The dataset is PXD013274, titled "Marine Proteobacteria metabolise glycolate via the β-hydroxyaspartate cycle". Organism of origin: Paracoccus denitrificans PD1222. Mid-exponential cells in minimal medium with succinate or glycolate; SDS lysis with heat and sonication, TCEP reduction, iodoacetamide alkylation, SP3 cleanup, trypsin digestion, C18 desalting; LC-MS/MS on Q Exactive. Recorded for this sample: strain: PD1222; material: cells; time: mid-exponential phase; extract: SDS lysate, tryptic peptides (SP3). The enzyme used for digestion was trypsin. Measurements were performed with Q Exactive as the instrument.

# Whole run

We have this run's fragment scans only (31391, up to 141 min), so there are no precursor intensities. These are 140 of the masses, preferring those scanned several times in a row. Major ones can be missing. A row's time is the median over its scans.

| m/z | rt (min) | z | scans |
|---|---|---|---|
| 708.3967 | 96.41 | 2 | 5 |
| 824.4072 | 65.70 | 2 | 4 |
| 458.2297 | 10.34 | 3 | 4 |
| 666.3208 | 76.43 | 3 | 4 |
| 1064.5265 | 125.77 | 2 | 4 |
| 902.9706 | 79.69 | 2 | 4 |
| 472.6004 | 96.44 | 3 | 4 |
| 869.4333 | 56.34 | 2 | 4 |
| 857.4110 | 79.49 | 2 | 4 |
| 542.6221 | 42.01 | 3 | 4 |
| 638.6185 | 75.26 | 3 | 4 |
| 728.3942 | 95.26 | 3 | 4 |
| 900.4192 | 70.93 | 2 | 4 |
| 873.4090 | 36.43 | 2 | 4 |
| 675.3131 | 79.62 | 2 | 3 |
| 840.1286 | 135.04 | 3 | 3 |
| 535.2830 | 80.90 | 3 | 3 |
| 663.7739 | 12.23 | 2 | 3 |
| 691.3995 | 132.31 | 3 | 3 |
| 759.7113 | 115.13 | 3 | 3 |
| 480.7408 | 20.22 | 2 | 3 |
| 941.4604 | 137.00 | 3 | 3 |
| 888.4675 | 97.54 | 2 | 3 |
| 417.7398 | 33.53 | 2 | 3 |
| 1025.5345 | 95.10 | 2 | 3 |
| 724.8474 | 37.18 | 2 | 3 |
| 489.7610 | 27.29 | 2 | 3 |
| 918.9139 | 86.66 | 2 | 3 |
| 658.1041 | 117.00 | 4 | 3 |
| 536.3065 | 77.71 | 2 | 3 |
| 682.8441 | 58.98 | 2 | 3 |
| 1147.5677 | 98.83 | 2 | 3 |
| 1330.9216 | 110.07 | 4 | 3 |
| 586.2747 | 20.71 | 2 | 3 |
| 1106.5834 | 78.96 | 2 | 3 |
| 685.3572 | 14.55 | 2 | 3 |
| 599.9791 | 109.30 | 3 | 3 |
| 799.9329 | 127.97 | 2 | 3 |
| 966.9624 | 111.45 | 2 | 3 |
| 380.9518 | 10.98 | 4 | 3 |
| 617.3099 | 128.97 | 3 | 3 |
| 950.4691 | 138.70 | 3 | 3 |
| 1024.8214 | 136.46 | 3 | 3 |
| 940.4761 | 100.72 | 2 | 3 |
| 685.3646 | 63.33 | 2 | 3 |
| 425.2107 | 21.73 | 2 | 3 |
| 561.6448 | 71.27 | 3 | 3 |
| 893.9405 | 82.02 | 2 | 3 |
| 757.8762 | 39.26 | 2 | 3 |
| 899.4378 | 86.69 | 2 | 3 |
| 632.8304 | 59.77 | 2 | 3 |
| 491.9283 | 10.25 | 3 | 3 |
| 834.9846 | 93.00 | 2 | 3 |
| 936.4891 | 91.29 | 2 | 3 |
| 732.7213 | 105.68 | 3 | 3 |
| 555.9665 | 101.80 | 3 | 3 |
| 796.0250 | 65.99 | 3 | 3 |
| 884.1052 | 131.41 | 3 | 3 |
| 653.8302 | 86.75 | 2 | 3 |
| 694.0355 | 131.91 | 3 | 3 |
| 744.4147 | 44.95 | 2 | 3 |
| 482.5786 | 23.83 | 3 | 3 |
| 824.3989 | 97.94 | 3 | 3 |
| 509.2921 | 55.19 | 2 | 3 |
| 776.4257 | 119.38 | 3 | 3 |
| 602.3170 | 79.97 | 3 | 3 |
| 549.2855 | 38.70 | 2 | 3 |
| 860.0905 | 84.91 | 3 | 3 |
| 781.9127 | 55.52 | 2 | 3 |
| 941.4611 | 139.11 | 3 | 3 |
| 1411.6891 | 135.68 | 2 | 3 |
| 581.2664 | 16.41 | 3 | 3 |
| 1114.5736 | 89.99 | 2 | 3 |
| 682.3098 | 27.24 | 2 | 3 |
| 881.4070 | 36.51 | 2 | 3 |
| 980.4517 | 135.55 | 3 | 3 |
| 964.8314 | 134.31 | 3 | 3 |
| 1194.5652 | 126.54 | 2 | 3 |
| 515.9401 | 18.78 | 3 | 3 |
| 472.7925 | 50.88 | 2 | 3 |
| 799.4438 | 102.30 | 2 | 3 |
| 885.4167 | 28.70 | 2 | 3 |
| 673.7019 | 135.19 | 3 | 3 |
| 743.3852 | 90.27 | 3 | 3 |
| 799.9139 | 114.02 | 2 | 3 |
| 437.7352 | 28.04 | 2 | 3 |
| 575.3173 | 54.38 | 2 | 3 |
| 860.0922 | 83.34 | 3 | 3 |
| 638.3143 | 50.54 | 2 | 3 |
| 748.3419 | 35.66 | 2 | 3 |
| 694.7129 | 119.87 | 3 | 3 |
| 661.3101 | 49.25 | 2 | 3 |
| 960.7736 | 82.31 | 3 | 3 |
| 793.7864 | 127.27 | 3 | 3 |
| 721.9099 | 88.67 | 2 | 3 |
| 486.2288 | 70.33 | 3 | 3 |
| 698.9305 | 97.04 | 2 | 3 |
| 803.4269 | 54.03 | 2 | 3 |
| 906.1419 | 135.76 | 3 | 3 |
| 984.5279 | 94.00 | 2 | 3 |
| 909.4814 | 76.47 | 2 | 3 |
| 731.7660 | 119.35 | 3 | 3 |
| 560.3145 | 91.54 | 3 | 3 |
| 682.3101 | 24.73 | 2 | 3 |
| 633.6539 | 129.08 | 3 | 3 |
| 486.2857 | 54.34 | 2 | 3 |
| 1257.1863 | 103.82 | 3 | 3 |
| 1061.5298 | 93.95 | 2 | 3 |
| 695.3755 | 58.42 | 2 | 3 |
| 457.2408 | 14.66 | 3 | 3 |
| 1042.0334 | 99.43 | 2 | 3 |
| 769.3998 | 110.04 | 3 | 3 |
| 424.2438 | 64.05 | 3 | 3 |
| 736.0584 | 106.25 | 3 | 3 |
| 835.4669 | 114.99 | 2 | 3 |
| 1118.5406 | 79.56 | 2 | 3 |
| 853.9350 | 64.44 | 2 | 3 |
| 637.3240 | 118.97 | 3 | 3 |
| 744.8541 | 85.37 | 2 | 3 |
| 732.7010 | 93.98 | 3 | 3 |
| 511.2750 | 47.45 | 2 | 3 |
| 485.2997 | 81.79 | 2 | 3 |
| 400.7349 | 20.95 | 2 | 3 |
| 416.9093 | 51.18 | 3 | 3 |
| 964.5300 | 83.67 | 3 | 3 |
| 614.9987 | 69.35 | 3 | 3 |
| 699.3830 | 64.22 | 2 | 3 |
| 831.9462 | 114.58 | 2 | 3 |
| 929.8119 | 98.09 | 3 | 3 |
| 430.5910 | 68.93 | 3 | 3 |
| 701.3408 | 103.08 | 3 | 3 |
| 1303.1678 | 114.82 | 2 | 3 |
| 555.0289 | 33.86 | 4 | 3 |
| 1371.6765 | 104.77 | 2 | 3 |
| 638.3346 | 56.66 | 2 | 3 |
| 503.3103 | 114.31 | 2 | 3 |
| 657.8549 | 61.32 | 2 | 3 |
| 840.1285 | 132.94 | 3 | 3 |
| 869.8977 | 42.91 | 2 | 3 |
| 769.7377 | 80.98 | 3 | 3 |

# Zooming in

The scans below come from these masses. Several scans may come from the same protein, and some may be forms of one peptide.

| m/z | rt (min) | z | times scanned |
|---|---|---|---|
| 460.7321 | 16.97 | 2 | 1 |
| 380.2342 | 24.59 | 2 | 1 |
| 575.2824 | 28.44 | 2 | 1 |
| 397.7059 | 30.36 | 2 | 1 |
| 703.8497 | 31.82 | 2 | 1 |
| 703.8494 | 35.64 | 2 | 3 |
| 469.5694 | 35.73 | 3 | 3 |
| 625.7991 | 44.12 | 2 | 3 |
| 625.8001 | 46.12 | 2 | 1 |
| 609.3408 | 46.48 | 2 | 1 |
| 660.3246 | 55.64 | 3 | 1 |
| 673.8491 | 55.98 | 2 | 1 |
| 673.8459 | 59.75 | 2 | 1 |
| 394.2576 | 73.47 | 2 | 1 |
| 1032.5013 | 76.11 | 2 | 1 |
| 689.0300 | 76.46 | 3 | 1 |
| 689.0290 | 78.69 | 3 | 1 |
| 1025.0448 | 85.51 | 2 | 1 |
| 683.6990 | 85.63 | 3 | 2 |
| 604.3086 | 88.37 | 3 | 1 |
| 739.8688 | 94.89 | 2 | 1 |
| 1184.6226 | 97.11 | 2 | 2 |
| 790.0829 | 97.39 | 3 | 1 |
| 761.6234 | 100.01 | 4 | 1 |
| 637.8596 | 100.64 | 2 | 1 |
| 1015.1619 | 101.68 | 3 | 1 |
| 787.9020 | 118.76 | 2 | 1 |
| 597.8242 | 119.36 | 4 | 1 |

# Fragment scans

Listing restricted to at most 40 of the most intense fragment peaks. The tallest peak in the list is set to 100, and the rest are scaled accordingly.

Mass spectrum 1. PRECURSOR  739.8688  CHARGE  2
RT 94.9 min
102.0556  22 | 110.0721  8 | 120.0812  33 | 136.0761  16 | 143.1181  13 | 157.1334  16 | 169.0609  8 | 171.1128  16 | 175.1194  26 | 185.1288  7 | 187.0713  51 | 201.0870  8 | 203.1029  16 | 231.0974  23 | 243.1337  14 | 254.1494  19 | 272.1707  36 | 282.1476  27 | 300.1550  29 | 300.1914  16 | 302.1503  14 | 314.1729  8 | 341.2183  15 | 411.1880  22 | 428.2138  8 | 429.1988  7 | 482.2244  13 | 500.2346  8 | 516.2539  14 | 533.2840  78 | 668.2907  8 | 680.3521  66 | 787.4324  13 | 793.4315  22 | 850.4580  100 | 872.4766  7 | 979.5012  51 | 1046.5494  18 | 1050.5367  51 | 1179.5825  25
Peptide matches: {"EGLEAEGLFPNFR": "99%"}
Source protein: cGAS/DncV-like nucleotidyltransferase C-terminal helical domain-containing protein (Pden_1969, A1B3G7)
Identified fragments:
  850.4580 y(7)
  533.2840 y(4)
  680.3521 y(5)
  187.0713 b(2)
  979.5012 y(8)
  1050.5367 y(9)
  120.0812 F immonium
  300.1550 b(3)
  282.1476 b(3)-H2O
  175.1194 y(1)
  1179.5825 y(10)
  793.4315 y(6)
  102.0556 a(1)
  411.1880 b(4)-H2O
  171.1128 internal-GL
  243.1337 internal-LE
  516.2539 y(4)-NH3
  143.1181 internal-GL-CO
  482.2244 b(5)-H2O
  201.0870 internal-EA
  500.2346 b(5)
  668.2907 b(7)-H2O
  314.1729 internal-LEA
  169.0609 b(2)-H2O
  429.1988 b(4)

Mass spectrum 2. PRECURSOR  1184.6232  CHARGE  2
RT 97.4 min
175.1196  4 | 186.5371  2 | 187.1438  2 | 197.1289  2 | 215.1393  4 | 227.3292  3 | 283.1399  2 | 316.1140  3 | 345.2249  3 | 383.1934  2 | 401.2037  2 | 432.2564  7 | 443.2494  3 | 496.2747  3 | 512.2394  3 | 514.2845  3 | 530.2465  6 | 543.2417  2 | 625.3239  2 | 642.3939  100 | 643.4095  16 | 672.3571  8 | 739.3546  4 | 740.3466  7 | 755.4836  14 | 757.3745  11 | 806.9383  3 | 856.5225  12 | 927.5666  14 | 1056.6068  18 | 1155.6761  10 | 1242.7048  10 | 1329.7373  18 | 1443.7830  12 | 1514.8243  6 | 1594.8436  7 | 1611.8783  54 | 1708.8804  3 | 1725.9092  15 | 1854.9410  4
Peptide matches: {"LTLDAENPANSSVEATIPLSGLR": "99%"}
Source protein: YceI family protein (Pden_0892, A1B0F9)
Identified fragments:
  642.3939 y(6)
  1611.8783 y(16)
  1056.6068 y(10)
  1329.7373 y(13)
  1725.9092 y(17)
  755.4836 y(7)
  927.5666 y(9)
  1443.7830 y(14)
  856.5225 y(8)
  757.3745 b(7)
  1242.7048 y(12)
  1155.6761 y(11)
  740.3466 b(7)-NH3
  432.2564 y(4)
  1594.8436 y(16)-NH3
  1514.8243 y(15)
  215.1393 b(2)
  739.3546 b(7)-H2O
  175.1196 y(1)
  1854.9410 y(18)
  443.2494 b(4)
  345.2249 y(3)
  496.2747 b(5)-H2O
  316.1140 internal-DAE
  1708.8804 y(17)-NH3
  514.2845 b(5)
  283.1399 internal-NPA
  187.1438 a(2)
  625.3239 b(6)-H2O
  197.1289 b(2)-H2O
  401.2037 internal-TLDA

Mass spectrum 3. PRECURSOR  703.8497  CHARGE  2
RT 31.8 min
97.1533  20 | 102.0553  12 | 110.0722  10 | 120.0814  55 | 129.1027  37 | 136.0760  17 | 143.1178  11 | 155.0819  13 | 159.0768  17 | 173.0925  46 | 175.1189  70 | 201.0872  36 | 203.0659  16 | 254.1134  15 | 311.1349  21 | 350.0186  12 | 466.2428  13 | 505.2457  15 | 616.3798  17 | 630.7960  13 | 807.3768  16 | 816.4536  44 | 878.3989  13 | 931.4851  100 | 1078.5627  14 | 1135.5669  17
Peptide matches: {"EAAGFDAEAEIKR": "99%"}
Source protein: YceI family protein (Pden_0892, A1B0F9)
Identified fragments:
  931.4851 y(8)
  175.1189 y(1)
  120.0814 F immonium
  173.0925 a(2)
  816.4536 y(7)
  201.0872 b(2)
  311.1349 b(4)-H2O
  1135.5669 y(10)
  616.3798 y(5)
  254.1134 b(3)-H2O
  1078.5627 y(9)
  466.2428 y(8)++
  102.0553 a(1)

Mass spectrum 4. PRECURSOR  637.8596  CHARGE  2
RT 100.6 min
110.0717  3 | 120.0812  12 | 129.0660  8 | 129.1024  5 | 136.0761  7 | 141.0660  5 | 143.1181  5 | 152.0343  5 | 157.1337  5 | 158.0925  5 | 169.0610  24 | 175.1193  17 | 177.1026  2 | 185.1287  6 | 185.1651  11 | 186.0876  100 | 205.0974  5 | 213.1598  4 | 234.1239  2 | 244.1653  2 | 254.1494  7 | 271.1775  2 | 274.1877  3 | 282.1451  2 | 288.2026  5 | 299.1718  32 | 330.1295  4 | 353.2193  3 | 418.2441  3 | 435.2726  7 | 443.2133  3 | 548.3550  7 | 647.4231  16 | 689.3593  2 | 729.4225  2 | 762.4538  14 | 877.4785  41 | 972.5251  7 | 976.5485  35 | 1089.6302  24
Peptide matches: {"GQLVDDVLFLR": "99%"}
Source protein: cGAS/DncV-like nucleotidyltransferase C-terminal helical domain-containing protein (Pden_1969, A1B3G7)
Identified fragments:
  186.0876 b(2)
  877.4785 y(7)
  976.5485 y(8)
  299.1718 b(3)
  169.0610 b(2)-NH3
  1089.6302 y(9)
  175.1193 y(1)
  647.4231 y(5)
  762.4538 y(6)
  120.0812 F immonium
  185.1651 internal-LV-CO
  548.3550 y(4)
  435.2726 y(3)
  158.0925 a(2)
  288.2026 y(2)
  213.1598 internal-LV
  330.1295 internal-VDD
  418.2441 y(3)-NH3
  443.2133 internal-LVDD
  282.1451 b(3)-NH3
  271.1775 a(3)

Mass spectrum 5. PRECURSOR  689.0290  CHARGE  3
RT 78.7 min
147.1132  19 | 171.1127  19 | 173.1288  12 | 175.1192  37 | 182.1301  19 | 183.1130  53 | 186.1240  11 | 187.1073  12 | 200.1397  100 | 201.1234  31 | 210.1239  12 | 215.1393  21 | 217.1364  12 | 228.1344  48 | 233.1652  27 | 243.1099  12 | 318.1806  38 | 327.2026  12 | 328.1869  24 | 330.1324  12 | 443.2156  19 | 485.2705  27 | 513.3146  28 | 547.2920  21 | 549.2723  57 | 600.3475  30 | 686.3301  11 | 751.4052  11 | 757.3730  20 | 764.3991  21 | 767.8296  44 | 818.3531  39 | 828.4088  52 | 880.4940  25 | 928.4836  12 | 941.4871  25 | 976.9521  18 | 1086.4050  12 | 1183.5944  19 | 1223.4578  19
Peptide matches: {"QVVLDVDLNQIAAHPM[Oxidation]TGK": "99%"}
Source protein: YceI family protein (Pden_0892, A1B0F9)
Identified fragments:
  200.1397 a(2)
  549.2723 y(5)
  828.4088 y(8)
  228.1344 b(2)
  485.2705 y(5)-CH4SO
  941.4871 y(9)
  328.1869 internal-VLD
  757.3730 y(7)
  147.1132 y(1)
  443.2156 internal-LDVD
  1183.5944 y(11)
  187.1073 y(2)-NH3
  327.2026 b(3)
  330.1324 internal-DVD
  210.1239 b(2)-H2O
  186.1240 y(2)-H2O
  686.3301 y(6)
  751.4052 b(7)-H2O

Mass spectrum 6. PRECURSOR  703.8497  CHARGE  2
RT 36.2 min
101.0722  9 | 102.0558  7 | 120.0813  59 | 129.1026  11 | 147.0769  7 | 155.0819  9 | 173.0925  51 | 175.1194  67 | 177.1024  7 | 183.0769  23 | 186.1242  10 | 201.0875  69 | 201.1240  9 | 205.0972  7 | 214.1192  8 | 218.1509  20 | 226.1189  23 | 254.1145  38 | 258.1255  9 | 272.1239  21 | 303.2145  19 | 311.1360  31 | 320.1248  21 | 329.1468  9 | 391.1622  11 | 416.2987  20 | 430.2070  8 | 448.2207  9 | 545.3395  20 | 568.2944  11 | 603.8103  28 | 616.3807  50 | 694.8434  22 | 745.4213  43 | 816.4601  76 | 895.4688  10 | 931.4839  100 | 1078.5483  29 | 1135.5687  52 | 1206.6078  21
The same precursor as scan 3, but 4 min later. Shared peaks include scan 3's b(2), y(1), y(5), y(7), y(8), y(9) and y(10).
Peptide matches: {"EAAGFDAEAEIKR": "99%"}
Source protein: YceI family protein (Pden_0892, A1B0F9)
Identified fragments:
  931.4839 y(8)
  816.4601 y(7)
  201.0875 b(2)
  175.1194 y(1)
  120.0813 F immonium
  1135.5687 y(10)
  173.0925 a(2)
  616.3807 y(5)
  745.4213 y(6)
  254.1145 b(3)-H2O
  311.1360 b(4)-H2O
  1078.5483 y(9)
  603.8103 y(11)++
  183.0769 b(2)-H2O
  694.8434 precursor-H2O++
  1206.6078 y(11)
  272.1239 b(3)
  320.1248 internal-GFD
  545.3395 y(4)
  416.2987 y(3)
  303.2145 y(2)
  568.2944 y(10)++
  391.1622 internal-AGFD
  329.1468 b(4)
  205.0972 internal-GF
  177.1024 internal-GF-CO
  102.0558 a(1)

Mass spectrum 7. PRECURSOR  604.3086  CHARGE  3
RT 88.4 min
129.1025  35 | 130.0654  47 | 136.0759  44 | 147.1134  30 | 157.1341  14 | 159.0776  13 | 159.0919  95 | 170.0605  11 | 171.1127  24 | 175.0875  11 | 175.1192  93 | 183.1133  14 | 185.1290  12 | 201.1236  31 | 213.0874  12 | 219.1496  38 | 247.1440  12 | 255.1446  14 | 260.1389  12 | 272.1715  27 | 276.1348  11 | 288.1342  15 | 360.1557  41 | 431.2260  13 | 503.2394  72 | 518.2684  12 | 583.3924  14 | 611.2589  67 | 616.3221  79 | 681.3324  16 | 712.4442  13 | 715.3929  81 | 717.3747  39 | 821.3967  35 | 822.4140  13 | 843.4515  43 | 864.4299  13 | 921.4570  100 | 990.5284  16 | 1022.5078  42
Peptide matches: {"MDHVQPLFQVLC[Carbamidomethyl]APR": "99%"}
Source protein: 5'-deoxynucleotidase (Pden_2960, A1B6A0)
Identified fragments:
  175.1192 y(1)
  715.3929 y(6)
  616.3221 y(5)
  503.2394 y(4)
  611.2589 b(5)
  843.4515 y(7)
  821.3967 b(7)
  272.1715 y(2)
  990.5284 y(8)
  255.1446 y(2)-NH3

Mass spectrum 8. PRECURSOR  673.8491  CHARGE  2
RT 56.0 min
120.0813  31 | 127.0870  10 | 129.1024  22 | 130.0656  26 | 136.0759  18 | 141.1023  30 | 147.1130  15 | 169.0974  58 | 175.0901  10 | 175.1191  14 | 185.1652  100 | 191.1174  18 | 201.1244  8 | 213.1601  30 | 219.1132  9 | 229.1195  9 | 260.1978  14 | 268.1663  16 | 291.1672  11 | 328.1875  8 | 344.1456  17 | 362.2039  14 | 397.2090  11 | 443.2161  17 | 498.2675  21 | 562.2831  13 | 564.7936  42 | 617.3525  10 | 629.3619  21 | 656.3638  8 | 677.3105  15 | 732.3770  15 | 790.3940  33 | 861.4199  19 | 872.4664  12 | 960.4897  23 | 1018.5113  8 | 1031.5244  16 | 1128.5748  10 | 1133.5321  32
Peptide matches: {"FAPAVEDEVEIK": "99%"}
Source protein: YceI family protein (Pden_0892, A1B0F9)
Identified fragments:
  564.7936 y(10)++
  120.0813 F immonium
  960.4897 y(8)
  129.1024 y(1)-H2O
  861.4199 y(7)
  191.1174 a(2)
  344.1456 internal-VED
  268.1663 internal-PAV
  1031.5244 y(9)
  147.1130 y(1)
  732.3770 y(6)
  260.1978 y(2)
  397.2090 internal-PAVE
  617.3525 y(5)
  1128.5748 y(10)
  219.1132 b(2)

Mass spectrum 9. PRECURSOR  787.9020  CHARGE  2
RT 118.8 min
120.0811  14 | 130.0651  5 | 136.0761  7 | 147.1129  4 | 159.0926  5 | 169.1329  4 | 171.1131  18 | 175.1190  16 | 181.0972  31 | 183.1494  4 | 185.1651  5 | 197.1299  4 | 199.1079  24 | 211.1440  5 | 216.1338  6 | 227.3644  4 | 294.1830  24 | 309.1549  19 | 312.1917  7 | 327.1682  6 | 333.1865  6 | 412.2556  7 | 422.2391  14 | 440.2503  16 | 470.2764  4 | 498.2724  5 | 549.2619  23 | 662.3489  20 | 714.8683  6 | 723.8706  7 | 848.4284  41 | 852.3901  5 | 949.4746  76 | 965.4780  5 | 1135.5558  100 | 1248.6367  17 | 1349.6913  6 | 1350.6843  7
Peptide matches: {"GAPTLWTWLSESAR": "99%"}
Source protein: 5'-deoxynucleotidase (Pden_2960, A1B6A0)
Identified fragments:
  1135.5558 y(9)
  949.4746 y(8)
  848.4284 y(7)
  181.0972 internal-PT-H2O
  199.1079 internal-PT
  294.1830 internal-PTL-H2O
  549.2619 y(5)
  662.3489 y(6)
  309.1549 b(4)-H2O
  171.1131 internal-PT-CO
  1248.6367 y(10)
  175.1190 y(1)
  440.2503 b(5)
  422.2391 b(5)-H2O
  1350.6843 y(11) isotope
  412.2556 a(5)
  312.1917 internal-PTL
  723.8706 y(12)++
  1349.6913 y(11)
  333.1865 y(3)
  327.1682 b(4)
  714.8683 y(12)-H2O++
  498.2724 internal-PTLW
  159.0926 W immonium

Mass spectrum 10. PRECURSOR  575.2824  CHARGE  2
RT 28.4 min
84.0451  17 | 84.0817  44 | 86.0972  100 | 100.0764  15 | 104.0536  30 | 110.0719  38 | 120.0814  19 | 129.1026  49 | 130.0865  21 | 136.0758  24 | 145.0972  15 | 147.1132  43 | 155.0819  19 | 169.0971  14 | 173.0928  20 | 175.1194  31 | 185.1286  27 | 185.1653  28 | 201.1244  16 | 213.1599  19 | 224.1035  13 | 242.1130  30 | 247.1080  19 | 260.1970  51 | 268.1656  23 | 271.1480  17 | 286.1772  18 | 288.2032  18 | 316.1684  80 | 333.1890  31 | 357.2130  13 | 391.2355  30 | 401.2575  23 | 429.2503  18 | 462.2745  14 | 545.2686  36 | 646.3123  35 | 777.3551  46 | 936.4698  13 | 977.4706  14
Peptide matches: {"ATSLMTPDGTR": "99%"}
Source protein: cGAS/DncV-like nucleotidyltransferase C-terminal helical domain-containing protein (Pden_1969, A1B3G7)
Identified fragments:
  86.0972 L/I immonium
  777.3551 y(7)
  545.2686 y(5)
  646.3123 y(6)
  175.1194 y(1)
  333.1890 y(3)
  242.1130 b(3)-H2O
  104.0536 M immonium
  173.0928 b(2)
  155.0819 b(2)-H2O
  145.0972 a(2)
  977.4706 y(9)

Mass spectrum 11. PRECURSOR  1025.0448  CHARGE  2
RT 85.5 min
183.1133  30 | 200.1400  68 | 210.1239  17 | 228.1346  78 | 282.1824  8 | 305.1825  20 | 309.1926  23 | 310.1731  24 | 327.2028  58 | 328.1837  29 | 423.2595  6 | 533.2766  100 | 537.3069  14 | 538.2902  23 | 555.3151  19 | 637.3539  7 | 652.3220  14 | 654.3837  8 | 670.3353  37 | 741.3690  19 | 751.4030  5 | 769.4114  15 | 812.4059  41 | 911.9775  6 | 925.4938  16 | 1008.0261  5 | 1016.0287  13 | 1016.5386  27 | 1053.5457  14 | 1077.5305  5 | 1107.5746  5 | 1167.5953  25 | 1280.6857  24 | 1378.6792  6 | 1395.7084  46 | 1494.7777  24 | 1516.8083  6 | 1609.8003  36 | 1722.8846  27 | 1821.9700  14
Against scan 5, this peptide measures about 15.99 Da lighter. Shared peaks include that scan's b(2) and b(3). Shifted by that mass: scan 5's y(5) to 533.2766, y(6) to 670.3353, y(7) to 741.3690, y(8) to 812.4059, y(9) to 925.4938.
Peptide matches: {"QVVLDVDLNQIAAHPMTGK": "99%"}
Source protein: YceI family protein (Pden_0892, A1B0F9)
Identified fragments:
  533.2766 y(5)
  228.1346 b(2)
  200.1400 a(2)
  327.2028 b(3)
  1395.7084 y(13)
  812.4059 y(8)
  670.3353 y(6)
  1609.8003 y(15)
  1016.5386 precursor-NH3++
  1722.8846 y(16)
  1167.5953 y(11)
  1280.6857 y(12)
  310.1731 b(3)-NH3
  1494.7777 y(14)
  309.1926 b(3)-H2O
  538.2902 b(5)-NH3
  305.1825 y(3)
  741.3690 y(7)
  555.3151 b(5)
  210.1239 b(2)-H2O
  925.4938 y(9)
  769.4114 b(7)
  652.3220 y(6)-H2O
  1053.5457 y(10)
  537.3069 b(5)-H2O
  1821.9700 y(17)
  654.3837 b(6)
  637.3539 b(6)-NH3
  1378.6792 y(13)-NH3
  423.2595 b(4)-NH3
  1516.8083 b(14)
  1107.5746 b(10)-NH3
  751.4030 b(7)-H2O

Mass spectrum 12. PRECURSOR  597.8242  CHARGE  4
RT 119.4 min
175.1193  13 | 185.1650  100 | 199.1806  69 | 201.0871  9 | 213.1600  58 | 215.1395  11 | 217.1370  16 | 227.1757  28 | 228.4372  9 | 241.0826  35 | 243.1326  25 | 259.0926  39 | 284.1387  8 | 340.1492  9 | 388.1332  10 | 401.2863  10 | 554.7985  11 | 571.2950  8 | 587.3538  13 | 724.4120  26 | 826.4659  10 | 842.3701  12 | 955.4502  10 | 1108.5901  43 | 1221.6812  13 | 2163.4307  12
Peptide matches: {"VILIEEADHFLPWTHADLLR": "90%"}
Source protein: Alpha/beta hydrolase fold protein (Pden_4921, A1BBT7)
Identified fragments:
  185.1650 a(2)
  199.1806 internal-IL-CO
  213.1600 b(2)
  1108.5901 y(9)
  259.0926 internal-EE
  241.0826 internal-EE-H2O
  227.1757 internal-IL
  724.4120 y(6)
  243.1326 internal-IE
  175.1193 y(1)
  1221.6812 y(10)
  587.3538 y(5)
  215.1395 internal-IE-CO
  554.7985 y(9)++
  401.2863 y(3)
  201.0871 internal-EA
  284.1387 internal-PW

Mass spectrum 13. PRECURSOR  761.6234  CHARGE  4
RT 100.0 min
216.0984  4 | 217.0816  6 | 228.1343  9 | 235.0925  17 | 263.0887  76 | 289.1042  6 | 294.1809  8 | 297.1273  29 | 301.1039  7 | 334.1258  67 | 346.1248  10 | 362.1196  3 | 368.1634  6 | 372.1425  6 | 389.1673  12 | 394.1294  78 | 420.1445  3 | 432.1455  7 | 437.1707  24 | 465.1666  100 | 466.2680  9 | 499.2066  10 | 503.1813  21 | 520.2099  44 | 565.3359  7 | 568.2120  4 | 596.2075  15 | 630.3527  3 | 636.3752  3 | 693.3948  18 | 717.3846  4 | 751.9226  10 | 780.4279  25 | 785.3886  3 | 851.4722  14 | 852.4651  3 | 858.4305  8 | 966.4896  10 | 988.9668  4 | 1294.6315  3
Peptide matches: {"TVSEELDKHLFGPDFFNTDASGAVATFK": "90%"}
Source protein: YceI family protein (Pden_0892, A1B0F9)
Identified fragments:
  780.4279 y(8)
  693.3948 y(7)
  851.4722 y(9)
  966.4896 y(10)
  466.2680 y(4)
  294.1809 y(2)
  858.4305 b(15)++
  565.3359 y(5)
  988.9668 b(17)++
  636.3752 y(6)

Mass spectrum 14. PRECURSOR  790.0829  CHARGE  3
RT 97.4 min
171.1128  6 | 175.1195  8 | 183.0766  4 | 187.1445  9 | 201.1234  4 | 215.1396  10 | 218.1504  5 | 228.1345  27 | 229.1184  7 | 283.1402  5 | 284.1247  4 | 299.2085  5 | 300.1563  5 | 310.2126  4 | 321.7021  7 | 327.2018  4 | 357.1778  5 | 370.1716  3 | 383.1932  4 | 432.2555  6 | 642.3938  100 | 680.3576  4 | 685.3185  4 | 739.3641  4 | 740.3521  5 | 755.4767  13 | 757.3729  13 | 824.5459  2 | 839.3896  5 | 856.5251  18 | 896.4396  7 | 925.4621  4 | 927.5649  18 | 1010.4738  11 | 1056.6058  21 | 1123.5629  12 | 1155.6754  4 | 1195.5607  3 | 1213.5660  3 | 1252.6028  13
The same neutral mass as scan 2, at another charge and at about the same time. Recurring here: scan 2's y(1), y(4), y(6), y(7), y(8), y(9), y(10) and y(11).
Peptide matches: {"LTLDAENPANSSVEATIPLSGLR": "99%"}
Source protein: YceI family protein (Pden_0892, A1B0F9)
Identified fragments:
  642.3938 y(6)
  1056.6058 y(10)
  927.5649 y(9)
  856.5251 y(8)
  757.3729 b(7)
  755.4767 y(7)
  215.1396 b(2)
  187.1445 a(2)
  175.1195 y(1)
  229.1184 internal-LD
  321.7021 y(6)++
  171.1128 internal-GL
  432.2555 y(4)
  300.1563 internal-LDA
  283.1402 internal-NPA
  740.3521 b(7)-NH3
  925.4621 b(9)
  1155.6754 y(11)
  201.1234 internal-LS
  310.2126 b(3)-H2O
  739.3641 b(7)-H2O
  1195.5607 b(12)-H2O
  1213.5660 b(12)
  370.1716 internal-PANS

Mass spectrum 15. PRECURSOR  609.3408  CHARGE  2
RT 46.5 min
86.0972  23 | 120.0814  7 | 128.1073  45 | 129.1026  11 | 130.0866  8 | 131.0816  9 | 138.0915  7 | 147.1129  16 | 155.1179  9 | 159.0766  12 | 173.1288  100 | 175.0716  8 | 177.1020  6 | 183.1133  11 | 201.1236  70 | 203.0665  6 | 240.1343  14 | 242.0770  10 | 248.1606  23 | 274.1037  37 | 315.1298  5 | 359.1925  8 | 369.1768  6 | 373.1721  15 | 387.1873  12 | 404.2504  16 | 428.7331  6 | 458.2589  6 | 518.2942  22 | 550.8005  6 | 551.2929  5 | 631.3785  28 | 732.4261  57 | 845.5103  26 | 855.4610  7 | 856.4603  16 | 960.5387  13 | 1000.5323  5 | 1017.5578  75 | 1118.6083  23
Peptide matches: {"VTGDLTLNGVTK": "99%"}
Source protein: YceI family protein (Pden_0892, A1B0F9)
Identified fragments:
  173.1288 a(2)
  1017.5578 y(10)
  201.1236 b(2)
  732.4261 y(7)
  274.1037 internal-TGD
  631.3785 y(6)
  845.5103 y(8)
  248.1606 y(2)
  1118.6083 y(11)
  86.0972 L/I immonium
  518.2942 y(5)
  147.1129 y(1)
  404.2504 y(4)
  373.1721 b(4)
  240.1343 b(3)-H2O
  960.5387 y(9)
  387.1873 internal-TGDL
  159.0766 internal-TG
  129.1026 y(1)-H2O
  183.1133 b(2)-H2O
  131.0816 internal-TG-CO
  130.0866 y(1)-NH3
  550.8005 y(11)-H2O++
  1000.5323 y(10)-NH3
  551.2929 y(11)-NH3++

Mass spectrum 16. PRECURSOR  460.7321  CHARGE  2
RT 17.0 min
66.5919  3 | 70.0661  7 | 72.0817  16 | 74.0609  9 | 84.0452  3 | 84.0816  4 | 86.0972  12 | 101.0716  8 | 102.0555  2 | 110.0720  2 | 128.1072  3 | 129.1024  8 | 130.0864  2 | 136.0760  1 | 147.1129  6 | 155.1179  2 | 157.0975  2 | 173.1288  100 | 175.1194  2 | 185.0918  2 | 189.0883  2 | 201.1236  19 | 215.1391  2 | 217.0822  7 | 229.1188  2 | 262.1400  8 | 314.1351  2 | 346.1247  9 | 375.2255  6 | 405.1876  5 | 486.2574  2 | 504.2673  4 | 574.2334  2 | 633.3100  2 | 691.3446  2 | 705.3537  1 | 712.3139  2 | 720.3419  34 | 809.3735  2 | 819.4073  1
Peptide matches: {"TVSEELDK": "99%"}
Source protein: YceI family protein (Pden_0892, A1B0F9)
Identified fragments:
  173.1288 a(2)
  720.3419 y(6)
  201.1236 b(2)
  72.0817 V immonium
  86.0972 L/I immonium
  346.1247 internal-SEE
  74.0609 a(1)
  262.1400 y(2)
  129.1024 y(1)-H2O
  217.0822 internal-SE
  147.1129 y(1)
  375.2255 y(3)
  504.2673 y(4)
  84.0816 K-NH3 immonium
  84.0452 E-H2O immonium
  130.0864 y(1)-NH3
  102.0555 E immonium
  189.0883 internal-SE-CO
  633.3100 y(5)
  486.2574 y(4)-H2O
  229.1188 internal-LD
  819.4073 y(7)

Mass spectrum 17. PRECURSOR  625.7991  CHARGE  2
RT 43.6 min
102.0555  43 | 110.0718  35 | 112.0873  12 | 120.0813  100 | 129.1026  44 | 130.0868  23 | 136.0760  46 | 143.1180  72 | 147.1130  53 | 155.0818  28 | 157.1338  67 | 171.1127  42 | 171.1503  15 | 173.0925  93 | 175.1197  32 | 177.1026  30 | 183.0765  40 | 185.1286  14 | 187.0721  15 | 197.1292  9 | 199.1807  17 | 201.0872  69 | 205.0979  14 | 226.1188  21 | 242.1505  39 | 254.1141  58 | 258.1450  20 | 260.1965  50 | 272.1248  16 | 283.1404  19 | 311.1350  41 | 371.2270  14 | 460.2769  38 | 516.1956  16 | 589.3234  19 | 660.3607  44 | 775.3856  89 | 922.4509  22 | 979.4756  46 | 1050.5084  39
Compared with scan 3, the neutral mass is about 156.10 Da lighter. Recurring here: that scan's b(2). Shifted by that mass: scan 3's y(5) to 460.2769 (y(4) here), y(7) to 660.3607 (y(6) here), y(8) to 775.3856 (y(7) here), y(9) to 922.4509 (y(8) here), y(10) to 979.4756 (y(9) here).
Peptide matches: {"EAAGFDAEAEIK": "99%"}
Source protein: YceI family protein (Pden_0892, A1B0F9)
Identified fragments:
  120.0813 F immonium
  173.0925 a(2)
  775.3856 y(7)
  201.0872 b(2)
  254.1141 b(3)-H2O
  147.1130 y(1)
  260.1965 y(2)
  979.4756 y(9)
  660.3607 y(6)
  129.1026 y(1)-H2O
  102.0555 a(1)
  311.1350 b(4)-H2O
  183.0765 b(2)-H2O
  1050.5084 y(10)
  460.2769 y(4)
  177.1026 internal-GF-CO
  130.0868 y(1)-NH3
  922.4509 y(8)
  589.3234 y(5)
  272.1248 b(3)
  187.0721 internal-DA
  205.0979 internal-GF
  371.2270 y(3)-H2O

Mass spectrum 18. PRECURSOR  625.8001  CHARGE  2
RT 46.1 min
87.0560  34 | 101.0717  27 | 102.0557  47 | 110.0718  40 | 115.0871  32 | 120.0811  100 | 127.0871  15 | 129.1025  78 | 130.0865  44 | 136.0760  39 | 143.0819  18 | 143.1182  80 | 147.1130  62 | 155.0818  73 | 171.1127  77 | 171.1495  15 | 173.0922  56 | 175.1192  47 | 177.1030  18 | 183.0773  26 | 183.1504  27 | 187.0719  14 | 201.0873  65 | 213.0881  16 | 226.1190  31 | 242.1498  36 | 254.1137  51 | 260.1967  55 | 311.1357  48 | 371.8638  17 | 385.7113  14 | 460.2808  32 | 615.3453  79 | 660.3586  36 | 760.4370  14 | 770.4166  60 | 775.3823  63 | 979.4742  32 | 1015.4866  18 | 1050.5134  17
Same precursor as scan 17, but 3 min later. Recurring here: scan 17's b(2), y(1), y(2), y(4), y(6), y(7), y(9) and y(10).
Peptide matches: {"EAAGFDAEAEIK": "99%"}
Source protein: YceI family protein (Pden_0892, A1B0F9)
Identified fragments:
  120.0811 F immonium
  129.1025 y(1)-H2O
  201.0873 b(2)
  775.3823 y(7)
  147.1130 y(1)
  173.0922 a(2)
  260.1967 y(2)
  254.1137 b(3)-H2O
  311.1357 b(4)-H2O
  102.0557 a(1)
  130.0865 y(1)-NH3
  660.3586 y(6)
  115.0871 internal-AA-CO
  979.4742 y(9)
  460.2808 y(4)
  183.0773 b(2)-H2O
  143.0819 internal-AA
  1050.5134 y(10)
  187.0719 internal-DA

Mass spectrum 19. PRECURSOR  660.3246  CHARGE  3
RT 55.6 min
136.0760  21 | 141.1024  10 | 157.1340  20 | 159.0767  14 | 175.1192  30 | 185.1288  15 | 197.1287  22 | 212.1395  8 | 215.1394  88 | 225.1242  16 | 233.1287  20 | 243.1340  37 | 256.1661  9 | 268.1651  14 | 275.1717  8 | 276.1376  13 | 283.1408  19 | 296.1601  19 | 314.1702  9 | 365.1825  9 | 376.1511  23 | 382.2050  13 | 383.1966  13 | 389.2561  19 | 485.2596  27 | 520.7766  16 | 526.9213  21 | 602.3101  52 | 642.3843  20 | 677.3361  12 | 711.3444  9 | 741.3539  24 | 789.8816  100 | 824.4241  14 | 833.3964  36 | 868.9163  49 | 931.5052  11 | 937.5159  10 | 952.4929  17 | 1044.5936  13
Peptide matches: {"ELASPYDYAPPDRDTLR": "99%"}
Source protein: cGAS/DncV-like nucleotidyltransferase C-terminal helical domain-containing protein (Pden_1969, A1B3G7)
Identified fragments:
  789.8816 y(13)++
  215.1394 a(2)
  602.3101 y(10)++
  868.9163 y(15)++
  243.1340 b(2)
  833.3964 y(14)++
  175.1192 y(1)
  485.2596 y(8)++
  741.3539 y(12)++
  376.1511 internal-PYD
  136.0760 Y immonium
  157.1340 internal-LA-CO
  296.1601 b(3)-H2O
  952.4929 y(8)-NH3
  520.7766 y(9)++
  225.1242 b(2)-H2O
  185.1288 internal-LA
  159.0767 internal-AS
  383.1966 b(4)-H2O
  314.1702 b(3)

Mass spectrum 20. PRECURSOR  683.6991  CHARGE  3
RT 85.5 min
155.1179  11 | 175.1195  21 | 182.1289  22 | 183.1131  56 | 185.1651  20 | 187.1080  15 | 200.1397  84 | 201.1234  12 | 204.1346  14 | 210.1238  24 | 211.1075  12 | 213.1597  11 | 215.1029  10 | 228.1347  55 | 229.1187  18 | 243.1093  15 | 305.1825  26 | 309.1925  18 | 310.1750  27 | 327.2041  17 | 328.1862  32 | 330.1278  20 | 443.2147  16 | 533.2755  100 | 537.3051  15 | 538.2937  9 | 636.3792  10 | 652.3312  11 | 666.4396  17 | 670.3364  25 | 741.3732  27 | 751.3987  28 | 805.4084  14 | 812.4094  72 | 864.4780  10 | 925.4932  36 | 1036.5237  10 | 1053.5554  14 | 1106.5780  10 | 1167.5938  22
The same neutral mass as scan 11, at another charge and at about the same time. The peaks in common include scan 11's y(3), y(5), y(6), y(7), y(8), y(9), y(10) and y(11).
Peptide matches: {"QVVLDVDLNQIAAHPMTGK": "99%"}
Source protein: YceI family protein (Pden_0892, A1B0F9)
Identified fragments:
  533.2755 y(5)
  200.1397 a(2)
  812.4094 y(8)
  228.1347 b(2)
  925.4932 y(9)
  328.1862 internal-VLD
  751.3987 b(7)-H2O
  310.1750 b(3)-NH3
  741.3732 y(7)
  305.1825 y(3)
  670.3364 y(6)
  210.1238 b(2)-H2O
  1167.5938 y(11)
  330.1278 internal-DVD
  185.1651 internal-VL-CO
  229.1187 internal-LD
  309.1925 b(3)-H2O
  327.2041 b(3)
  443.2147 internal-LDVD
  243.1093 internal-NQ
  187.1080 y(2)-NH3
  537.3051 b(5)-H2O
  204.1346 y(2)
  1053.5554 y(10)
  805.4084 y(15)++
  211.1075 b(2)-NH3
  201.1234 internal-LD-CO
  652.3312 y(6)-H2O
  213.1597 internal-VL
  1036.5237 y(10)-NH3
  215.1029 internal-DV
  1106.5780 b(10)-H2O
  636.3792 b(6)-H2O
  864.4780 b(8)-H2O
  538.2937 b(5)-NH3

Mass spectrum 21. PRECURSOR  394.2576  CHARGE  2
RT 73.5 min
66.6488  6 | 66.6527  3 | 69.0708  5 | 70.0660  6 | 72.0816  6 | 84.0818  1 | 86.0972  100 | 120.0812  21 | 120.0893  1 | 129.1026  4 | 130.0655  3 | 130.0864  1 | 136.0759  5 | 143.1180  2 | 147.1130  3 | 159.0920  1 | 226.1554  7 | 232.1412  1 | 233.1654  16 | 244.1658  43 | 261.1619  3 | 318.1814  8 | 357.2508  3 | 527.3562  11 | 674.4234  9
Peptide matches: {"IFGLLPK": "99%"}
Source protein: 5'-deoxynucleotidase (Pden_2960, A1B6A0)
Identified fragments:
  86.0972 L/I immonium
  244.1658 y(2)
  120.0812 F immonium
  233.1654 a(2)
  527.3562 y(5)
  674.4234 y(6)
  318.1814 b(3)
  226.1554 y(2)-H2O
  70.0660 P immonium
  129.1026 y(1)-H2O
  357.2508 y(3)
  147.1130 y(1)
  261.1619 b(2)
  84.0818 K-NH3 immonium
  130.0864 y(1)-NH3

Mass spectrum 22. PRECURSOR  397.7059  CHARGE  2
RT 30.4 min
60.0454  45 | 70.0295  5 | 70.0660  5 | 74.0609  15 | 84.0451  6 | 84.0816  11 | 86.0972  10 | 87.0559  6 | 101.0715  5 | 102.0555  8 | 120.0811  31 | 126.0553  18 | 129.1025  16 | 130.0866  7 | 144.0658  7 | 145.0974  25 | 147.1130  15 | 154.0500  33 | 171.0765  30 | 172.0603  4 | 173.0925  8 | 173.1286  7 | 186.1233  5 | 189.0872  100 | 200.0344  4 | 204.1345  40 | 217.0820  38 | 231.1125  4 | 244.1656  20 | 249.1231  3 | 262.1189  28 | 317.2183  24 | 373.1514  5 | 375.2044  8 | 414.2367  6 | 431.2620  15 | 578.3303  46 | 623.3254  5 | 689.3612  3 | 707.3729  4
Peptide matches: {"SEFNLGK": "99%"}
Source protein: YceI family protein (Pden_0892, A1B0F9)
Identified fragments:
  189.0872 a(2)
  578.3303 y(5)
  60.0454 a(1)
  204.1345 y(2)
  217.0820 b(2)
  120.0811 F immonium
  262.1189 internal-FN
  317.2183 y(3)
  129.1025 y(1)-H2O
  431.2620 y(4)
  147.1130 y(1)
  84.0816 K-NH3 immonium
  86.0972 L/I immonium
  102.0555 E immonium
  375.2044 internal-FNL
  130.0866 y(1)-NH3
  414.2367 y(4)-NH3
  87.0559 N immonium
  84.0451 E-H2O immonium
  186.1233 y(2)-H2O
  707.3729 y(6)
  689.3612 y(6)-H2O

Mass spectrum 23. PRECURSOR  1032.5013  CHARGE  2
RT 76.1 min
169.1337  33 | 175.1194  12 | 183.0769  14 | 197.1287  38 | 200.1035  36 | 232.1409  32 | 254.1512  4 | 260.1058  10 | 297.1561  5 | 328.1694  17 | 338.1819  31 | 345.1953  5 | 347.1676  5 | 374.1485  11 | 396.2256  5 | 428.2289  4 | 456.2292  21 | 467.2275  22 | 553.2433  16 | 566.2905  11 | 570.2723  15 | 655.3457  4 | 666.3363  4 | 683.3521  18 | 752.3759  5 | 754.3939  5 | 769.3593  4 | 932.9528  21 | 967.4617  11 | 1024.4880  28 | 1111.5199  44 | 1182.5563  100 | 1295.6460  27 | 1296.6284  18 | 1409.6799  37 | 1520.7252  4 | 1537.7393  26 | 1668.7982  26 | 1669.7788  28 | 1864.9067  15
Peptide matches: {"AQPVMQNIASGGGTWVEYR": "99%"}
Source protein: 5'-deoxynucleotidase (Pden_2960, A1B6A0)
Identified fragments:
  1182.5563 y(11)
  1111.5199 y(10)
  197.1287 internal-PV
  1409.6799 y(13)
  200.1035 b(2)
  169.1337 internal-PV-CO
  338.1819 y(2)
  1024.4880 y(9)
  1295.6460 y(12)
  1537.7393 y(14)
  1668.7982 y(15)
  467.2275 y(3)
  932.9528 y(17)++
  456.2292 internal-QPVM
  683.3521 internal-PVMQNI
  328.1694 internal-PVM
  1864.9067 y(17)
  570.2723 internal-PVMQN
  183.0769 b(2)-NH3
  175.1194 y(1)
  374.1485 internal-MQN
  967.4617 y(8)
  566.2905 y(4)
  260.1058 internal-MQ
  297.1561 b(3)
  396.2256 b(4)
  752.3759 y(5)
  1520.7252 y(14)-NH3
  769.3593 b(7)

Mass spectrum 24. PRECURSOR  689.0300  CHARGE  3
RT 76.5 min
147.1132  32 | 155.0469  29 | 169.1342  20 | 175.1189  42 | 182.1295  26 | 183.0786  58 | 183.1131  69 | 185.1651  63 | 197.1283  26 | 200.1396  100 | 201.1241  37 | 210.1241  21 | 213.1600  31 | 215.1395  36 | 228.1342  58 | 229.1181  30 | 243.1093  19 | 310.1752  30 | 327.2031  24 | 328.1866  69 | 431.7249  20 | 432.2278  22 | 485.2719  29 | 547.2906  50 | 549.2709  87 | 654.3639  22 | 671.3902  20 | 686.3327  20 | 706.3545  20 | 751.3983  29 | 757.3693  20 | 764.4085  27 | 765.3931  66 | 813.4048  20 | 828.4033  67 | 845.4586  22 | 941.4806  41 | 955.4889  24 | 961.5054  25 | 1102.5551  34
The same precursor as scan 5, but 2 min earlier. Shared peaks include scan 5's b(2), b(3), y(1), y(5), y(6), y(7), y(8) and y(9).
Peptide matches: {"QVVLDVDLNQIAAHPM[Oxidation]TGK": "99%"}
Source protein: YceI family protein (Pden_0892, A1B0F9)
Identified fragments:
  200.1396 a(2)
  549.2709 y(5)
  328.1866 internal-VLD
  828.4033 y(8)
  228.1342 b(2)
  941.4806 y(9)
  147.1132 y(1)
  310.1752 b(3)-NH3
  751.3983 b(7)-H2O
  485.2719 y(5)-CH4SO
  764.4085 y(8)-CH4SO
  327.2031 b(3)
  210.1241 b(2)-H2O
  686.3327 y(6)
  757.3693 y(7)
  813.4048 y(15)++
  706.3545 y(13)++

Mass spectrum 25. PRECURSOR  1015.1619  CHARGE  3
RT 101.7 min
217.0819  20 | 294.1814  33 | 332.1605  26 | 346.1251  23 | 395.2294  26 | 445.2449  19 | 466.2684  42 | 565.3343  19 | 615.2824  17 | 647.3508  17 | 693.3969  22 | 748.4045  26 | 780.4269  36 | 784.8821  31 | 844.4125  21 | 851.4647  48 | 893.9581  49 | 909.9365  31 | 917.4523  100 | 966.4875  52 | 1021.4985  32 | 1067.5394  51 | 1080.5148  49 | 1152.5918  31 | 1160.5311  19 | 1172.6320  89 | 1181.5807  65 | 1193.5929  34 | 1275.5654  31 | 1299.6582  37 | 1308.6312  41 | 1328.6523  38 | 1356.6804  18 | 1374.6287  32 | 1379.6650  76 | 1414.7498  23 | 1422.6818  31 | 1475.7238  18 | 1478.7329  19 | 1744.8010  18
The same neutral mass as scan 13, in a different charge state, but 2 min later. The peaks in common include scan 13's y(2), y(4), y(5), y(7), y(8), y(9) and y(10).
Peptide matches: {"TVSEELDKHLFGPDFFNTDASGAVATFK": "99%"}
Source protein: YceI family protein (Pden_0892, A1B0F9)
Identified fragments:
  1181.5807 y(12)
  966.4875 y(10)
  1067.5394 y(11)
  851.4647 y(9)
  466.2684 y(4)
  1328.6523 y(13)
  1299.6582 b(11)
  780.4269 y(8)
  294.1814 y(2)
  1021.4985 b(9)-H2O
  1152.5918 b(10)
  784.8821 b(14)++
  395.2294 y(3)
  346.1251 internal-SEE
  693.3969 y(7)
  217.0819 internal-SE
  565.3343 y(5)
  1356.6804 b(12)
  1475.7238 y(14)

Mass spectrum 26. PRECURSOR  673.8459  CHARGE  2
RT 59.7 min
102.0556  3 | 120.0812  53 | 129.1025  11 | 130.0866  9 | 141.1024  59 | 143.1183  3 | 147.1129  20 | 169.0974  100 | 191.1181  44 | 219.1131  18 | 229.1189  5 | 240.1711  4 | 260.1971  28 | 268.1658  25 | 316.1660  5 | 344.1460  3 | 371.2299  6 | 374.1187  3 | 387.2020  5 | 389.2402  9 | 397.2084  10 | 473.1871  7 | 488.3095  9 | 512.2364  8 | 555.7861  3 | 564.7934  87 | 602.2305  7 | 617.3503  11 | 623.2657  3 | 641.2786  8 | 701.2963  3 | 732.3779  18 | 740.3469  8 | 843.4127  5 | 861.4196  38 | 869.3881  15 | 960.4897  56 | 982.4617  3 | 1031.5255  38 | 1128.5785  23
The same precursor as scan 8, but 4 min later. Recurring here: scan 8's y(2), y(5), y(6), y(7), y(8), y(9), y(10) and y(10)++.
Peptide matches: {"FAPAVEDEVEIK": "99%"}
Source protein: YceI family protein (Pden_0892, A1B0F9)
Identified fragments:
  169.0974 internal-AP
  564.7934 y(10)++
  141.1024 internal-AP-CO
  960.4897 y(8)
  120.0812 F immonium
  191.1181 a(2)
  861.4196 y(7)
  1031.5255 y(9)
  260.1971 y(2)
  268.1658 internal-PAV
  1128.5785 y(10)
  147.1129 y(1)
  219.1131 b(2)
  732.3779 y(6)
  129.1025 y(1)-H2O
  617.3503 y(5)
  397.2084 internal-PAVE
  389.2402 y(3)
  130.0866 y(1)-NH3
  488.3095 y(4)
  512.2364 internal-PAVED
  641.2786 internal-PAVEDE
  473.1871 internal-VEDE
  371.2299 y(3)-H2O
  229.1189 internal-VE
  316.1660 b(3)
  387.2020 b(4)
  843.4127 y(7)-H2O
  102.0556 E immonium
  374.1187 internal-EDE
  555.7861 y(10)-H2O++
  344.1460 internal-VED

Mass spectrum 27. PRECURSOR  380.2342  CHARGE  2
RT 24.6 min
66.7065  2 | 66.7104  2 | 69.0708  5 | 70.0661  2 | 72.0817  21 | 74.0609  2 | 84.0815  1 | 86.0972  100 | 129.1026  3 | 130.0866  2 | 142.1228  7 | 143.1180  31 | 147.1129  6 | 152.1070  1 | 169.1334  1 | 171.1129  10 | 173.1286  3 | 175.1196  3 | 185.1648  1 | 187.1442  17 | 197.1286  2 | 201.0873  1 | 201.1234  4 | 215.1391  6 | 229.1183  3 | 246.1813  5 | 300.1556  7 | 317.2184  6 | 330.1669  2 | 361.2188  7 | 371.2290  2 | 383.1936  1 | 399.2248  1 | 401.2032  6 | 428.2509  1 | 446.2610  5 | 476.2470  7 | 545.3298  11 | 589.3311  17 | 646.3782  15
Peptide matches: {"ITVEAVK": "99%"}
Source protein: YceI family protein (Pden_0892, A1B0F9)
Identified fragments:
  86.0972 L/I immonium
  72.0817 V immonium
  187.1442 a(2)
  646.3782 y(6)
  545.3298 y(5)
  300.1556 internal-VEA
  215.1391 b(2)
  317.2184 y(3)
  401.2032 internal-TVEA
  147.1129 y(1)
  446.2610 y(4)
  246.1813 y(2)
  201.1234 internal-TV
  173.1286 internal-TV-CO
  129.1026 y(1)-H2O
  229.1183 internal-VE
  330.1669 internal-TVE
  74.0609 T immonium
  130.0866 y(1)-NH3
  371.2290 precursor-H2O++
  197.1286 b(2)-H2O
  84.0815 K-NH3 immonium
  201.0873 internal-EA
  428.2509 y(4)-H2O
Probably co-isolated: AVLDSVR, charge 2, m/z 380.22; its peaks: b(2) 171.1129, y(1) 175.1196, y(3) 361.2188, b(4) 399.2248, y(4) 476.2470, y(5) 589.3311

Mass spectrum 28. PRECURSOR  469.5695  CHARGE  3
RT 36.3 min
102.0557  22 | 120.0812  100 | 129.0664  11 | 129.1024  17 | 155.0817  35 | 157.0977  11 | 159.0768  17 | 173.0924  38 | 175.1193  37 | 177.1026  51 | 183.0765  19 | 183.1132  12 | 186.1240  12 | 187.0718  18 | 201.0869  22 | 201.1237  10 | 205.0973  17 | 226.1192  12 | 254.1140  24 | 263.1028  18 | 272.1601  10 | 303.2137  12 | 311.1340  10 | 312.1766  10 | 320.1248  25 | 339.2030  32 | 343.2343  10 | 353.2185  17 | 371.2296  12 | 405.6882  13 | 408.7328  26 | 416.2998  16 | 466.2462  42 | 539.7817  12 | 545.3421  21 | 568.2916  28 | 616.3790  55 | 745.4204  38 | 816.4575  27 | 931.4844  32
Same neutral mass as scan 3, at another charge, but 4 min later. Recurring here: scan 3's b(2), y(1), y(5), y(7), y(8) and y(8)++.
Peptide matches: {"EAAGFDAEAEIKR": "99%"}
Source protein: YceI family protein (Pden_0892, A1B0F9)
Identified fragments:
  120.0812 F immonium
  616.3790 y(5)
  177.1026 internal-GF-CO
  466.2462 y(8)++
  745.4204 y(6)
  173.0924 a(2)
  175.1193 y(1)
  931.4844 y(8)
  568.2916 y(10)++
  816.4575 y(7)
  408.7328 y(7)++
  320.1248 internal-GFD
  254.1140 b(3)-H2O
  201.0869 b(2)
  102.0557 a(1)
  545.3421 y(4)
  183.0765 b(2)-H2O
  263.1028 internal-FD
  187.0718 internal-DA
  353.2185 internal-EIK-H2O
  159.0768 internal-DA-CO
  205.0973 internal-GF
  416.2998 y(3)
  303.2137 y(2)
  371.2296 internal-EIK
  539.7817 y(9)++
  129.0664 internal-AG
  311.1340 b(4)-H2O

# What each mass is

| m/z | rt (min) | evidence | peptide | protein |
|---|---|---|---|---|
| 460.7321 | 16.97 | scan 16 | TVSEELDK | YceI family protein (A1B0F9) |
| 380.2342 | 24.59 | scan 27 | ITVEAVK | YceI family protein (A1B0F9) |
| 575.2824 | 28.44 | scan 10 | ATSLMTPDGTR | cGAS/DncV-like nucleotidyltransferase C-terminal helical domain-containing protein (A1B3G7) |
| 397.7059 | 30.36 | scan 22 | SEFNLGK | YceI family protein (A1B0F9) |
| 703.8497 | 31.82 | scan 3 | EAAGFDAEAEIKR | YceI family protein (A1B0F9) |
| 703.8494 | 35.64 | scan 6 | EAAGFDAEAEIKR | YceI family protein (A1B0F9) |
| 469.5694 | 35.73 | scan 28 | EAAGFDAEAEIKR | YceI family protein (A1B0F9) |
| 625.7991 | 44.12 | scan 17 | EAAGFDAEAEIK | YceI family protein (A1B0F9) |
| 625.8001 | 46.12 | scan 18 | EAAGFDAEAEIK | YceI family protein (A1B0F9) |
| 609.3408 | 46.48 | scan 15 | VTGDLTLNGVTK | YceI family protein (A1B0F9) |
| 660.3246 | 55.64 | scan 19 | ELASPYDYAPPDRDTLR | cGAS/DncV-like nucleotidyltransferase C-terminal helical domain-containing protein (A1B3G7) |
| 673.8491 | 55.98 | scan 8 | FAPAVEDEVEIK | YceI family protein (A1B0F9) |
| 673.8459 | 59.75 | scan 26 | FAPAVEDEVEIK | YceI family protein (A1B0F9) |
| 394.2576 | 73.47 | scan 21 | IFGLLPK | 5'-deoxynucleotidase (A1B6A0) |
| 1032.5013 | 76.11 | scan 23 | AQPVMQNIASGGGTWVEYR | 5'-deoxynucleotidase (A1B6A0) |
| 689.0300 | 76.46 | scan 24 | QVVLDVDLNQIAAHPM[Oxidation]TGK | YceI family protein (A1B0F9) |
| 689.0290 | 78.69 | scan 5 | QVVLDVDLNQIAAHPM[Oxidation]TGK | YceI family protein (A1B0F9) |
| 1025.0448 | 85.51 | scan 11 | QVVLDVDLNQIAAHPMTGK | YceI family protein (A1B0F9) |
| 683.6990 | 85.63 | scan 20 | QVVLDVDLNQIAAHPMTGK | YceI family protein (A1B0F9) |
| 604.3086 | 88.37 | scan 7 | MDHVQPLFQVLC[Carbamidomethyl]APR | 5'-deoxynucleotidase (A1B6A0) |
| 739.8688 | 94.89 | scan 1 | EGLEAEGLFPNFR | cGAS/DncV-like nucleotidyltransferase C-terminal helical domain-containing protein (A1B3G7) |
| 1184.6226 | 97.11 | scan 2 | LTLDAENPANSSVEATIPLSGLR | YceI family protein (A1B0F9) |
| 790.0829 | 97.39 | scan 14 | LTLDAENPANSSVEATIPLSGLR | YceI family protein (A1B0F9) |
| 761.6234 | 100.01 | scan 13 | TVSEELDKHLFGPDFFNTDASGAVATFK | YceI family protein (A1B0F9) |
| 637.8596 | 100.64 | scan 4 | GQLVDDVLFLR | cGAS/DncV-like nucleotidyltransferase C-terminal helical domain-containing protein (A1B3G7) |
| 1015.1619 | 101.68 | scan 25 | TVSEELDKHLFGPDFFNTDASGAVATFK | YceI family protein (A1B0F9) |
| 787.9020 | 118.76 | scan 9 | GAPTLWTWLSESAR | 5'-deoxynucleotidase (A1B6A0) |
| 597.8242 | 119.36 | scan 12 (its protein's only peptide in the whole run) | VILIEEADHFLPWTHADLLR | Alpha/beta hydrolase fold protein (A1BBT7) (rests on one peptide) |

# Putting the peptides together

- Scans 1, 4, 10 and 19: 4 peptides of cGAS/DncV-like nucleotidyltransferase C-terminal helical domain-containing protein (Pden_1969, A1B3G7). These scans cover residues 73-85, 131-141, 298-308 and 337-353 of its 374 residues.
- Scans 2, 3, 5, 6, 8, 11, 13, 14, 15, 16, 17, 18, 20, 22, 24, 25, 26, 27 and 28: 10 peptides of YceI family protein (Pden_0892, A1B0F9). These scans cover residues 58-108 and 122-191 of its 193 residues.
- Scans 7, 9, 21 and 23: 4 peptides of 5'-deoxynucleotidase (Pden_2960, A1B6A0). These scans cover residues 125-139, 285-291, 321-339 and 356-369 of its 374 residues.